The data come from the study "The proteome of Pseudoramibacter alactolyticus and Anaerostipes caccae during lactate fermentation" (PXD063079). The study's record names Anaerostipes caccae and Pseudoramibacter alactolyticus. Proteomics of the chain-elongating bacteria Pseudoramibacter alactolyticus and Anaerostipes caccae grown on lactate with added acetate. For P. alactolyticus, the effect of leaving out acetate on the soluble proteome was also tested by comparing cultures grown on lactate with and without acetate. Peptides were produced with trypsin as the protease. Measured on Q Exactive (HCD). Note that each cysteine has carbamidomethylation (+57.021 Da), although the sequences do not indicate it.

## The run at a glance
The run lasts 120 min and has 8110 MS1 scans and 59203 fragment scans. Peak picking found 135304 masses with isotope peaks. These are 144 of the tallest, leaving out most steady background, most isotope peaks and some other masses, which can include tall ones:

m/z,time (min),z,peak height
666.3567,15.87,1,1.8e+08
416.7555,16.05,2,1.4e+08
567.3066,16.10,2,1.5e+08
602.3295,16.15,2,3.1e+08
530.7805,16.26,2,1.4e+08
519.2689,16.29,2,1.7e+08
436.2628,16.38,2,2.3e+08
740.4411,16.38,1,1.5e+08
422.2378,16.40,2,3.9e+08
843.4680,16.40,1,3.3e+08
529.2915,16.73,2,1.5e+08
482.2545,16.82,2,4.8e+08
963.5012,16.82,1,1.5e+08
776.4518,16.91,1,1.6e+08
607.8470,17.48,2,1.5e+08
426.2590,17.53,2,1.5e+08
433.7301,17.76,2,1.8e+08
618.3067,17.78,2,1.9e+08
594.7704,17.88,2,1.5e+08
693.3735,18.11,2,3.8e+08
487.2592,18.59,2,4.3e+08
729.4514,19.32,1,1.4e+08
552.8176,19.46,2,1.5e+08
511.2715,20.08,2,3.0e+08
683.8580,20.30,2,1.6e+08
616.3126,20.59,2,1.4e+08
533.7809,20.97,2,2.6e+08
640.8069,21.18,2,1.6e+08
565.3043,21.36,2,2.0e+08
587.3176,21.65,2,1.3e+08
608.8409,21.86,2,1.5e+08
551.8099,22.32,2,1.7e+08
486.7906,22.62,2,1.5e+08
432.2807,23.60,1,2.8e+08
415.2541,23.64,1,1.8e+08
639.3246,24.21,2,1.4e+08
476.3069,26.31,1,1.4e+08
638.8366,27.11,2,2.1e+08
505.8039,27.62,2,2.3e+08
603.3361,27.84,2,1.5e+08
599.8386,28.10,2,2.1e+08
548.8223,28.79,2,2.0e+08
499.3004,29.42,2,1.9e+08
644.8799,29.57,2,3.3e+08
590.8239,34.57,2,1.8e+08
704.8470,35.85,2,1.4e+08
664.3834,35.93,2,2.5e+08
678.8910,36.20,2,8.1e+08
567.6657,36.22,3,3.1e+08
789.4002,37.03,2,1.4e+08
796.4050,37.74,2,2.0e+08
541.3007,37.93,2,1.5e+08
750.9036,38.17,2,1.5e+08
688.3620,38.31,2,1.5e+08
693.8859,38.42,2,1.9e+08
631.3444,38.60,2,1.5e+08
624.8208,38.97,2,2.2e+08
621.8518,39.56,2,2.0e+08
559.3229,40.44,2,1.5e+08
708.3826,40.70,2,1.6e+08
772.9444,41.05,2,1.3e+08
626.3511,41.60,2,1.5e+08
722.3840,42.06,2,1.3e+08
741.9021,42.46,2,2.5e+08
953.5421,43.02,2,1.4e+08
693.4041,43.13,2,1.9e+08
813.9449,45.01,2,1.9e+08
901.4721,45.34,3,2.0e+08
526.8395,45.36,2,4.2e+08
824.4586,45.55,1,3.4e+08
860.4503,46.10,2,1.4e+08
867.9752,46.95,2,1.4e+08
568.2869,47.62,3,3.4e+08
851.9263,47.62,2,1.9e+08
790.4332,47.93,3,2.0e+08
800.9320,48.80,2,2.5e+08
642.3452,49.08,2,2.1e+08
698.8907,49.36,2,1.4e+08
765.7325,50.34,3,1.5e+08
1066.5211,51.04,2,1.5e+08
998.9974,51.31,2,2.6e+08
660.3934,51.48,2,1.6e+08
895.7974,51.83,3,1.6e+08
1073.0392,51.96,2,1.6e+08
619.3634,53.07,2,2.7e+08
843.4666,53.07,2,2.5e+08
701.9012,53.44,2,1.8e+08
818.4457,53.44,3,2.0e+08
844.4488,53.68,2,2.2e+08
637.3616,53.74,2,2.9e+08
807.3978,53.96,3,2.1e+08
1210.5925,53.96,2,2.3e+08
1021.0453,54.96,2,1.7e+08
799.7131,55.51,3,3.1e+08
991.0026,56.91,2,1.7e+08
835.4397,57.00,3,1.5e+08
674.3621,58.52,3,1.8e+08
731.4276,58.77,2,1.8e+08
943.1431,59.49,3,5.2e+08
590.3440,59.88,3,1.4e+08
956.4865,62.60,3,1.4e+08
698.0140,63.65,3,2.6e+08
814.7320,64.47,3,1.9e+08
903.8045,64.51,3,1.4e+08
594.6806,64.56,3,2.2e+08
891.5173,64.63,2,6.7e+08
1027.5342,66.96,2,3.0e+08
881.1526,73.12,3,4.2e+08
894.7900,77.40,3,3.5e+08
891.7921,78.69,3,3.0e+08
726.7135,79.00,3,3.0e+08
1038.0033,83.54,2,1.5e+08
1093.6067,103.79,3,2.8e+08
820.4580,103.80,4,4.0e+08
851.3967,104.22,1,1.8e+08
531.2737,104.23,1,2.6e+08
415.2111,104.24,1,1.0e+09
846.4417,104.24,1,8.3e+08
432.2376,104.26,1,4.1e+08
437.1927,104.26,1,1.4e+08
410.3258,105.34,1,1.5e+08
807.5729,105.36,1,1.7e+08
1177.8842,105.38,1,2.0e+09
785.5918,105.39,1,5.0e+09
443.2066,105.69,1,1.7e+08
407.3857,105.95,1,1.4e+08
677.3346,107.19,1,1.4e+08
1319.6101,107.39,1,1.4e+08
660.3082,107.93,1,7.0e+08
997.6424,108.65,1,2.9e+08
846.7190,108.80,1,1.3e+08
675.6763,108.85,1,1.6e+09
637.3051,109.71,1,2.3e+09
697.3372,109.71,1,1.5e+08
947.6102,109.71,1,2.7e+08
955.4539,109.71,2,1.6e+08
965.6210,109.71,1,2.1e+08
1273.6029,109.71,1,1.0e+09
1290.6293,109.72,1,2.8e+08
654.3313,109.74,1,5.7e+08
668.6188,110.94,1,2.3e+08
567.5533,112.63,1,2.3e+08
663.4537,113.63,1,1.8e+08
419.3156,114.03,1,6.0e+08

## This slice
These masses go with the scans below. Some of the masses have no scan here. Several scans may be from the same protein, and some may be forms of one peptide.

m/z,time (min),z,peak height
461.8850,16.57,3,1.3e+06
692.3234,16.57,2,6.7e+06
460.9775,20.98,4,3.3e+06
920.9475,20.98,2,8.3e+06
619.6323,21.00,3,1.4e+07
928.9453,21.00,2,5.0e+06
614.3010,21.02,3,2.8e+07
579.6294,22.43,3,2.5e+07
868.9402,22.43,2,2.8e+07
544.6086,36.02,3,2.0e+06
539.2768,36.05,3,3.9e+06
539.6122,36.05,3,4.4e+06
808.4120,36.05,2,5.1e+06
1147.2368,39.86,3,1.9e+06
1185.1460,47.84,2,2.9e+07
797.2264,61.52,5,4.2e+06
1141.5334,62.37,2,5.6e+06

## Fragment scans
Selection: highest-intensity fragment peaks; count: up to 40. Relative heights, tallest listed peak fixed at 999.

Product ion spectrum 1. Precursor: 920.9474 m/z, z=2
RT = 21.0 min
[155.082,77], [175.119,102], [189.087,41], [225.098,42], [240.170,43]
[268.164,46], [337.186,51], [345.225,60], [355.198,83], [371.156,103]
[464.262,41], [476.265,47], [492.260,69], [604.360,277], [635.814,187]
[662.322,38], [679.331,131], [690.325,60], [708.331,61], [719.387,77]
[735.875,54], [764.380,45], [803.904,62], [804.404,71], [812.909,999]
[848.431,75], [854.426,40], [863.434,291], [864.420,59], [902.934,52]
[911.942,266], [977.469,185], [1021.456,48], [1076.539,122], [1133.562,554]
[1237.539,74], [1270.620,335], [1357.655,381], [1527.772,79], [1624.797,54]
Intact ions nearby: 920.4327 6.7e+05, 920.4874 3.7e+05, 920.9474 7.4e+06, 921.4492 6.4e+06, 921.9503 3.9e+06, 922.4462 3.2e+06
Peak labels: y1 at 175.119; y3 at 345.225; y4 at 476.265; y5 at 604.360; y6 at 719.387; y7 at 848.431; y8 at 977.469; y9 at 1076.539; y10 at 1133.562; y11 at 1270.620; y11^2+ at 635.814; y12 at 1357.655; y12^2+ at 679.331; y13^2+ at 735.875; y14 at 1527.772; y14^2+ at 764.380; y15^2+ at 812.909; y16^2+ at 863.434; b4 at 371.156; b7 at 708.331; b9 at 864.420; b12 at 1237.539; y15-H2O^2+ at 803.904; y15-NH3^2+ at 804.404; y16-H2O^2+ at 854.426; b7-H2O at 690.325; a2 at 189.087; precursor-H2O^2+ at 911.942; int. PG at 155.082; int. SH at 225.098; int. PGL at 268.164; int. PGLS at 355.198; int. PGLSH at 492.260
Possible peptides:
#1 DTPGLSHGVEEDKMGIR: 0.99
Source protein: Acyl-CoA dehydrogenase, C-terminal domain protein (HMP0721_1528, E6MHP3)

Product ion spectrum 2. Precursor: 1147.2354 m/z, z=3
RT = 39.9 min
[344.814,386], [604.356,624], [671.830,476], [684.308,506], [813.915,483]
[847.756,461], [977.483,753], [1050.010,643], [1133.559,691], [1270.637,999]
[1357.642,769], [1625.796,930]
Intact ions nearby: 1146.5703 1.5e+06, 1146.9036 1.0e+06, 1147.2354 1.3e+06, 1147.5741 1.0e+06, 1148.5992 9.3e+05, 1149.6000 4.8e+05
Peak labels: y5 at 604.356; y8 at 977.483; y10 at 1133.559; y11 at 1270.637; y12 at 1357.642
Possible peptides:
#1 EAPGTHGMSIFLVEKDTPGLSHGVEEDKMGIR as its M+2 isotope: 0.60
Source protein: Acyl-CoA dehydrogenase, C-terminal domain protein (HMP0721_1528, E6MHP3), if the peptide is right

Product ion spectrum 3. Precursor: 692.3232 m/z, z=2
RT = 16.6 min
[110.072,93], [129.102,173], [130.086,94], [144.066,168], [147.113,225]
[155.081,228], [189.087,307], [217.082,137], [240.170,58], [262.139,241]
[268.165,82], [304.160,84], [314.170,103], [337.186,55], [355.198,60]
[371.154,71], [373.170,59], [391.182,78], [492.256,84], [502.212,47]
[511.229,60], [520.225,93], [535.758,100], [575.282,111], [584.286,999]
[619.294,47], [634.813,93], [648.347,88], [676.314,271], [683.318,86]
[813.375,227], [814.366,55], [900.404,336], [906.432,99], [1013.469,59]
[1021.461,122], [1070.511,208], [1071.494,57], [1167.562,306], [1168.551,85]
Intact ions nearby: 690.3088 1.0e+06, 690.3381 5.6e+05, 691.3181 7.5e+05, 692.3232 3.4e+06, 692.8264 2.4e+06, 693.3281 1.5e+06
Against scan 1, this peptide measures about 457.25 Da lighter. The peaks in common include that scan's b4. Moved by the same mass: that scan's y5 to 147.113 (y1 here), y6 to 262.139 (y2 here), y7 to 391.182 (y3 here), y8 to 520.225 (y4 here), y9 to 619.294 (y5 here).
Peak labels: y1 at 147.113; y2 at 262.139; y3 at 391.182; y4 at 520.225; y5 at 619.294; y6 at 676.314; y7 at 813.375; y8 at 900.404; y10 at 1070.511; y10^2+ at 535.758; y11 at 1167.562; y11^2+ at 584.286; y12^2+ at 634.813; b2 at 217.082; b4 at 371.154; y1-H2O at 129.102; y1-NH3 at 130.086; y3-H2O at 373.170; y4-H2O at 502.212; y11-H2O^2+ at 575.282; a2 at 189.087; precursor-H2O^2+ at 683.318; int. PG at 155.081; int. PGL at 268.165; int. PGLS at 355.198; int. PGLSH at 492.256; immonium H at 110.072
Possible peptides:
#1 DTPGLSHGVEEDK: 0.99
Source protein: Acyl-CoA dehydrogenase, C-terminal domain protein (HMP0721_1528, E6MHP3)

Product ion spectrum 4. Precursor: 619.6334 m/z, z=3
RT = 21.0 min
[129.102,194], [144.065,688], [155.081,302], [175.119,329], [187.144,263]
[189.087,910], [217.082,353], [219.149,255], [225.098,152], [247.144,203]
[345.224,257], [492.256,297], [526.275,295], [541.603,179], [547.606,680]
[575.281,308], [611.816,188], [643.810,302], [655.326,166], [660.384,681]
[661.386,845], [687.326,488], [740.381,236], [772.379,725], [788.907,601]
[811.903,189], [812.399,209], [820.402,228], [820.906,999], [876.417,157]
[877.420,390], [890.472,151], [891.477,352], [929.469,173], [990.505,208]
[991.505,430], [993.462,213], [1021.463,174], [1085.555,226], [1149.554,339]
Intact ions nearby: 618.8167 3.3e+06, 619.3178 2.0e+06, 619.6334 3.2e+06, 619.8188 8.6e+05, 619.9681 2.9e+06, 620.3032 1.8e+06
Relative to scan 1, the neutral mass is about 16.00 Da heavier. The peaks in common include that scan's y1 and y3. Moved by the same mass, divided by the ion's charge: scan 1's y4 to 492.256, y10 to 1149.554, y11^2+ to 643.810, y12^2+ to 687.326, y14^2+ to 772.379.
Peak labels: y1 at 175.119; y3 at 345.224; y4 at 492.256; y10 at 1149.554; y10^2+ at 575.281; y11^2+ at 643.810; y12^2+ at 687.326; y14^2+ at 772.379; y15^2+ at 820.906; y15^3+ at 547.606; b2 at 217.082; b10 at 993.462; y8-CH4SO at 929.469; y10-CH4SO at 1085.555; y11-CH4SO^2+ at 611.816; y12-CH4SO^2+ at 655.326; y14-CH4SO^2+ at 740.381; y15-CH4SO^2+ at 788.907; y15-H2O^2+ at 811.903; y15-NH3^2+ at 812.399; a2 at 189.087; int. PG at 155.081; int. SH at 225.098
Possible peptides:
#1 DTPGLSHGVEEDKM[Oxidation]GIR: 0.99
Source protein: Acyl-CoA dehydrogenase, C-terminal domain protein (HMP0721_1528, E6MHP3)

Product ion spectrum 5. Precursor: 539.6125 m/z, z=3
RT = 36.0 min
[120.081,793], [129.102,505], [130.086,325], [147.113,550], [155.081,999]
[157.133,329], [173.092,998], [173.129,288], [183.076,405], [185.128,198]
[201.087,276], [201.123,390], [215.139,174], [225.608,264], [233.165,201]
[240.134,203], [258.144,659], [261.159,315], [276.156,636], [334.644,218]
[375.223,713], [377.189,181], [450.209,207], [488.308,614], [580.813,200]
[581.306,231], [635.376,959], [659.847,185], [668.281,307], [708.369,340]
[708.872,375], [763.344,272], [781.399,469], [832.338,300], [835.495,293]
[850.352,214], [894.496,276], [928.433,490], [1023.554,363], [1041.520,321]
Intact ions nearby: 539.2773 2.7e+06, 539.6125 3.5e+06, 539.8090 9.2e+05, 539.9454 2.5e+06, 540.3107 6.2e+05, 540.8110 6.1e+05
Peak labels: y1 at 147.113; y2 at 276.156; y3 at 375.223; y4 at 488.308; y5 at 635.376; y7 at 835.495; y9 at 1023.554; y10^2+ at 580.813; y12^2+ at 659.847; y13^2+ at 708.369; b2 at 201.087; y1-H2O at 129.102; y1-NH3 at 130.086; y2-H2O at 258.144; b2-H2O at 183.076; b9-H2O at 850.352; a2 at 173.092; int. PG at 155.081; int. SI-CO at 173.129; int. SI at 201.123; int. IF-CO at 233.165; int. IF at 261.159; int. PGTHG at 450.209; immonium F at 120.081; y13^2+ isotope at 708.872
Possible peptides:
#1 EAPGTHGMSIFLVEK as its M+1 isotope: 0.99
Source protein: Acyl-CoA dehydrogenase, C-terminal domain protein (HMP0721_1528, E6MHP3)

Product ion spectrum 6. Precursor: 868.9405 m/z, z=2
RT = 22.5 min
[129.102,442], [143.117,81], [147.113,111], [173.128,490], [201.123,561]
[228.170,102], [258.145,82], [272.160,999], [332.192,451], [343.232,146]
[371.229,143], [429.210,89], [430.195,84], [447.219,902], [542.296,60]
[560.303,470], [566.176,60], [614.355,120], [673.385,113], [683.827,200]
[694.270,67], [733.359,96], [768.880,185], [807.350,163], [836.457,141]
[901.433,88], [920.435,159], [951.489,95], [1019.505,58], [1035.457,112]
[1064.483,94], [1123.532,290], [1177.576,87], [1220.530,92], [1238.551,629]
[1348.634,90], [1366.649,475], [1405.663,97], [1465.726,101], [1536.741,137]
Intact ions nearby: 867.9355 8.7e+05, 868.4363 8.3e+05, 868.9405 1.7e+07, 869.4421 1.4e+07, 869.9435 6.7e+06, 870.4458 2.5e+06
Peak labels: y1 at 147.113; y3 at 332.192; y4 at 447.219; y5 at 560.303; y6 at 673.385; y7 at 836.457; y8 at 951.489; y10 at 1123.532; y11 at 1238.551; y12 at 1366.649; y12^2+ at 683.827; y13 at 1465.726; y13^2+ at 733.359; y14 at 1536.741; y14^2+ at 768.880; b2 at 201.123; b3 at 272.160; b4 at 371.229; b6 at 614.355; b9 at 901.433; b10 at 1064.483; b11 at 1177.576; b13 at 1405.663; y1-H2O at 129.102; y2-NH3 at 258.145; y4-H2O at 429.210; y4-NH3 at 430.195; y11-H2O at 1220.530; y12-H2O at 1348.634; a2 at 173.128; a4 at 343.232; int. VK at 228.170
Possible peptides:
#1 TVAVKDGDDYILN[Deamidated]GQK: 0.99
Source protein: Acyl-CoA dehydrogenase, C-terminal domain protein (HMP0721_1528, E6MHP3)

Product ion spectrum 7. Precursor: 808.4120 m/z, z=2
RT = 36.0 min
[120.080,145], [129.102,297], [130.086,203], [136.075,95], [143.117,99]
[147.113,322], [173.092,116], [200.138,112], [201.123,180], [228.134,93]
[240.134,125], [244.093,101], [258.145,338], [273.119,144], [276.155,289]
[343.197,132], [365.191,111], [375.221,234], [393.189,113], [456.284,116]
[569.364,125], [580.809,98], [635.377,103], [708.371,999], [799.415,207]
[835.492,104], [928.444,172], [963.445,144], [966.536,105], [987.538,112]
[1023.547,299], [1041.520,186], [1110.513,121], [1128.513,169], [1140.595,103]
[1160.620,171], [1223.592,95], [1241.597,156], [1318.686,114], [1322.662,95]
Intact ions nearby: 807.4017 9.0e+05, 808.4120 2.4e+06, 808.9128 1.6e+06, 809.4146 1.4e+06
Peak labels: y1 at 147.113; y2 at 276.155; y3 at 375.221; y5 at 635.377; y7 at 835.492; y8 at 966.536; y9 at 1023.547; y10 at 1160.620; y10^2+ at 580.809; y12 at 1318.686; y13^2+ at 708.371; b11 at 1128.513; b12 at 1241.597; y1-H2O at 129.102; y1-NH3 at 130.086; y2-H2O at 258.145; b11-H2O at 1110.513; b12-H2O at 1223.592; b13-H2O at 1322.662; a2 at 173.092; int. SI at 201.123; int. PGTH at 393.189; immonium F at 120.080
Possible peptides:
#1 EAPGTHGMSIFLVEK: 0.99
Source protein: Acyl-CoA dehydrogenase, C-terminal domain protein (HMP0721_1528, E6MHP3)

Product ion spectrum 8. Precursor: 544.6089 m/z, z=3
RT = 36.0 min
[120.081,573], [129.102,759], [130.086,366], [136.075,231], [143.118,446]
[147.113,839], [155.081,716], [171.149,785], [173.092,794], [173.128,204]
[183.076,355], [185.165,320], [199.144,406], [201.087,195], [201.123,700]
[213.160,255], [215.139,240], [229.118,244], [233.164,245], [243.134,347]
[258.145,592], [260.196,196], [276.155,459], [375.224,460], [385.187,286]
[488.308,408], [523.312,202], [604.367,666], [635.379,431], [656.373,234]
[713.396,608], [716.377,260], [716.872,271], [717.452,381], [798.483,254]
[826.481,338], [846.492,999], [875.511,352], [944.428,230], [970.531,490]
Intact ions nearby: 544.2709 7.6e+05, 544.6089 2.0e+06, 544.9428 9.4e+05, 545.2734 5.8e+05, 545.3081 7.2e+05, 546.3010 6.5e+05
Against scan 7, the neutral mass is about 16.00 Da heavier. The peaks in common include scan 7's y1, y2, y3 and y5. Shifted by that mass, divided by the ion's charge: that scan's y13^2+ to 716.377.
Peak labels: y1 at 147.113; y2 at 276.155; y3 at 375.224; y4 at 488.308; y5 at 635.379; y13^2+ at 716.377; b2 at 201.087; y1-H2O at 129.102; y1-NH3 at 130.086; y2-H2O at 258.145; b2-H2O at 183.076; a2 at 173.092; immonium F at 120.081; y13^2+ isotope at 716.872
Possible peptides:
#1 EAPGTHGM[Oxidation]SIFLVEK: 0.90
Source protein: Acyl-CoA dehydrogenase, C-terminal domain protein (HMP0721_1528, E6MHP3)

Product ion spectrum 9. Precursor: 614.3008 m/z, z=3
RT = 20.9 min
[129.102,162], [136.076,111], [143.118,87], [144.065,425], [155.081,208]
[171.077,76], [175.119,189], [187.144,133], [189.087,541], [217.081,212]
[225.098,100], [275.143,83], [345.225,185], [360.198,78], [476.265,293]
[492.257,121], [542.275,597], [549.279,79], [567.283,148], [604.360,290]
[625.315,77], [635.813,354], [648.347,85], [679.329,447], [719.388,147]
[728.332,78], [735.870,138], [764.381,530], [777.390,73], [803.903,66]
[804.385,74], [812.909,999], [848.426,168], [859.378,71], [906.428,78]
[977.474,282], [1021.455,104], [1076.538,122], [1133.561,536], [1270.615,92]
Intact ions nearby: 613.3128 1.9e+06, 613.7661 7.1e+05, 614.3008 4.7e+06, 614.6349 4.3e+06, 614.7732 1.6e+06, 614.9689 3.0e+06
Same neutral mass as scan 1, in a different charge state and at about the same time. Recurring here: that scan's y9, y10, y11, y11^2+, y12^2+, y13^2+, y14^2+ and y15^2+.
Peak labels: y1 at 175.119; y3 at 345.225; y4 at 476.265; y5 at 604.360; y6 at 719.388; y6^2+ at 360.198; y7 at 848.426; y8 at 977.474; y9 at 1076.538; y10 at 1133.561; y10^2+ at 567.283; y11 at 1270.615; y11^2+ at 635.813; y12^2+ at 679.329; y13^2+ at 735.870; y14^2+ at 764.381; y15^2+ at 812.909; y15^3+ at 542.275; b2 at 217.081; y15-H2O^2+ at 803.903; a2 at 189.087; int. PG at 155.081; int. SH at 225.098; int. PGLSH at 492.257; int. PGLSHG at 549.279
Possible peptides:
#1 DTPGLSHGVEEDKMGIR: 0.99
Source protein: Acyl-CoA dehydrogenase, C-terminal domain protein (HMP0721_1528, E6MHP3)

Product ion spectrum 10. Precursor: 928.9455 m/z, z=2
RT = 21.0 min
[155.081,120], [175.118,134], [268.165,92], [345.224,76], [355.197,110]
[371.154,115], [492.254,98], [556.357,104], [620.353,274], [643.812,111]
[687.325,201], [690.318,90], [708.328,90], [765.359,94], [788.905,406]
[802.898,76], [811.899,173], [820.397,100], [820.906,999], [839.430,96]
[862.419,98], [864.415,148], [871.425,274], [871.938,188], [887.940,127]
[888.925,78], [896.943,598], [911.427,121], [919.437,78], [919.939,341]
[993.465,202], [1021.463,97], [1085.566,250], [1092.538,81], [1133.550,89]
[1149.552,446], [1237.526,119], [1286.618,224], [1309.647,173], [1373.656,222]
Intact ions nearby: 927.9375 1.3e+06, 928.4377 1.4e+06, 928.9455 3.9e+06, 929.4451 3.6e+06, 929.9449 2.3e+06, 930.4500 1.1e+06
The same neutral mass as scan 4, in a different charge state and at about the same time. The peaks in common include scan 4's b10, y1, y3, y4, y10, y11^2+, y12^2+ and y15^2+.
Peak labels: y1 at 175.118; y3 at 345.224; y4 at 492.254; y5 at 620.353; y9 at 1092.538; y10 at 1149.552; y11 at 1286.618; y11^2+ at 643.812; y12 at 1373.656; y12^2+ at 687.325; y15^2+ at 820.906; y16^2+ at 871.425; b4 at 371.154; b7 at 708.328; b8 at 765.359; b9 at 864.415; b10 at 993.465; b12 at 1237.526; y5-CH4SO at 556.357; y12-CH4SO at 1309.647; y15-CH4SO^2+ at 788.905; y15-H2O^2+ at 811.899; y16-CH4SO^2+ at 839.430; y16-H2O^2+ at 862.419; b7-H2O at 690.318; precursor-CH4SO^2+ at 896.943; precursor-H2O^2+ at 919.939; int. PG at 155.081; int. PGL at 268.165; int. PGLS at 355.197
Possible peptides:
#1 DTPGLSHGVEEDKM[Oxidation]GIR: 0.99
Source protein: Acyl-CoA dehydrogenase, C-terminal domain protein (HMP0721_1528, E6MHP3)

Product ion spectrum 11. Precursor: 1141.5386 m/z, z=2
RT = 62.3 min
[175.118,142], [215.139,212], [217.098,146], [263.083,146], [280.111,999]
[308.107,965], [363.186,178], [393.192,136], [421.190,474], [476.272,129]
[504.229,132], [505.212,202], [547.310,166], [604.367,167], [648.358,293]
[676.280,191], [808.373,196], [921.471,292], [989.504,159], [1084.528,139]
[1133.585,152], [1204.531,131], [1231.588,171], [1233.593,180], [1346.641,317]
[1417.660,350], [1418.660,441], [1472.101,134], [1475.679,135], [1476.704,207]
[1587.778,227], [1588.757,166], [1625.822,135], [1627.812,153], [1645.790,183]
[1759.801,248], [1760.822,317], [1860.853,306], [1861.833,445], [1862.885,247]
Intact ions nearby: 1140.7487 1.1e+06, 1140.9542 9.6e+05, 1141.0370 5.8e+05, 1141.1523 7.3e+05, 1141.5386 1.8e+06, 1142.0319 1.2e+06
Peak labels: y3 at 363.186; y4 at 476.272; y5 at 547.310; y6 at 648.358; y8 at 921.471; y9 at 1084.528; y10 at 1231.588; y11 at 1346.641; y12 at 1417.660; y14 at 1587.778; y16 at 1759.801; y17 at 1860.853; b2 at 308.107; b3 at 421.190; b4-H2O at 504.229; b6-H2O at 676.280; a2 at 280.111; a3 at 393.192; int. IT at 215.139; y12 isotope at 1418.660
Possible peptides:
#1 CFITN[Deamidated]GGIADFYCITALTDK as its M+1 isotope: 0.60
#2 CFITNGGIADFYCITALTDK as its M+2 isotope: 0.30
Source protein: Acyl-CoA dehydrogenase, C-terminal domain protein (HMP0721_1528, E6MHP3)

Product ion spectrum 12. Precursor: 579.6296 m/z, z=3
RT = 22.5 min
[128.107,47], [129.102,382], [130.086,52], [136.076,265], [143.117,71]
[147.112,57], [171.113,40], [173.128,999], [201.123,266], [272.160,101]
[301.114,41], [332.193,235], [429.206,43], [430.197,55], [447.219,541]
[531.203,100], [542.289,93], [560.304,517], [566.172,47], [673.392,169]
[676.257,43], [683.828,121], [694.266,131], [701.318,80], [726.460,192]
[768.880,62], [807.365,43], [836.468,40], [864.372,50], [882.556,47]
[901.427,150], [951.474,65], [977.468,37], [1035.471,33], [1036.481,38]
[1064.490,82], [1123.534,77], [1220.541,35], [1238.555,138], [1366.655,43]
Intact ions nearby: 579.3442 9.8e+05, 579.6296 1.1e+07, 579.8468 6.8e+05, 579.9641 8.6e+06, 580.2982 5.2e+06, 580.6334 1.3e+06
The same neutral mass as scan 6, at another charge and at about the same time. Shared peaks include that scan's y5, y6, y8, y10, y11, y12, y12^2+ and y14^2+.
Peak labels: y1 at 147.112; y3 at 332.193; y4 at 447.219; y5 at 560.304; y6 at 673.392; y8 at 951.474; y10 at 1123.534; y11 at 1238.555; y12 at 1366.655; y12^2+ at 683.828; y14^2+ at 768.880; b2 at 201.123; b3 at 272.160; b9 at 901.427; b10 at 1064.490; y1-H2O at 129.102; y1-NH3 at 130.086; y4-H2O at 429.206; y4-NH3 at 430.197; y11-H2O at 1220.541; a2 at 173.128; int. VA-CO at 143.117; int. VA at 171.113; int. N[Deamidated]GQ at 301.114; immonium Y at 136.076
Possible peptides:
#1 TVAVKDGDDYILN[Deamidated]GQK: 0.99
Source protein: Acyl-CoA dehydrogenase, C-terminal domain protein (HMP0721_1528, E6MHP3)

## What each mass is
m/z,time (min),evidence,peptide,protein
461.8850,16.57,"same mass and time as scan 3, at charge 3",DTPGLSHGVEEDK,"Acyl-CoA dehydrogenase, C-terminal domain protein (E6MHP3)"
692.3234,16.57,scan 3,DTPGLSHGVEEDK,"Acyl-CoA dehydrogenase, C-terminal domain protein (E6MHP3)"
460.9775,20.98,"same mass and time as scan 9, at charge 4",DTPGLSHGVEEDKMGIR,"Acyl-CoA dehydrogenase, C-terminal domain protein (E6MHP3)"
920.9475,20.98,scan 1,DTPGLSHGVEEDKMGIR,"Acyl-CoA dehydrogenase, C-terminal domain protein (E6MHP3)"
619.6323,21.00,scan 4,DTPGLSHGVEEDKM[Oxidation]GIR,"Acyl-CoA dehydrogenase, C-terminal domain protein (E6MHP3)"
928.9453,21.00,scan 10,DTPGLSHGVEEDKM[Oxidation]GIR,"Acyl-CoA dehydrogenase, C-terminal domain protein (E6MHP3)"
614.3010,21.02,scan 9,DTPGLSHGVEEDKMGIR,"Acyl-CoA dehydrogenase, C-terminal domain protein (E6MHP3)"
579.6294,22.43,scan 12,TVAVKDGDDYILN[Deamidated]GQK,"Acyl-CoA dehydrogenase, C-terminal domain protein (E6MHP3)"
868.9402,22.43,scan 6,TVAVKDGDDYILN[Deamidated]GQK,"Acyl-CoA dehydrogenase, C-terminal domain protein (E6MHP3)"
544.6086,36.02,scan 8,EAPGTHGM[Oxidation]SIFLVEK,"Acyl-CoA dehydrogenase, C-terminal domain protein (E6MHP3)"
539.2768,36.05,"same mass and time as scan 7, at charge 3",EAPGTHGMSIFLVEK,"Acyl-CoA dehydrogenase, C-terminal domain protein (E6MHP3)"
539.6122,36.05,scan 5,EAPGTHGMSIFLVEK as its M+1 isotope,"Acyl-CoA dehydrogenase, C-terminal domain protein (E6MHP3)"
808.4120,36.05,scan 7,EAPGTHGMSIFLVEK,"Acyl-CoA dehydrogenase, C-terminal domain protein (E6MHP3)"
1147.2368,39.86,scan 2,EAPGTHGMSIFLVEKDTPGLSHGVEEDKMGIR as its M+2 isotope (uncertain),"Acyl-CoA dehydrogenase, C-terminal domain protein (E6MHP3), if the peptide is right"
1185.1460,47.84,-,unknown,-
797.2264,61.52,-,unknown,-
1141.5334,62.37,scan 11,CFITN[Deamidated]GGIADFYCITALTDK as its M+1 isotope (uncertain),"Acyl-CoA dehydrogenase, C-terminal domain protein (E6MHP3)"

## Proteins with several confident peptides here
- Scans 1, 3, 4, 5, 6, 7, 8, 9, 10, 11 and 12: 5 peptides of Acyl-CoA dehydrogenase, C-terminal domain protein (HMP0721_1528, E6MHP3). These scans cover residues 137-204 of its 380 residues. Scan 2 may belong here too.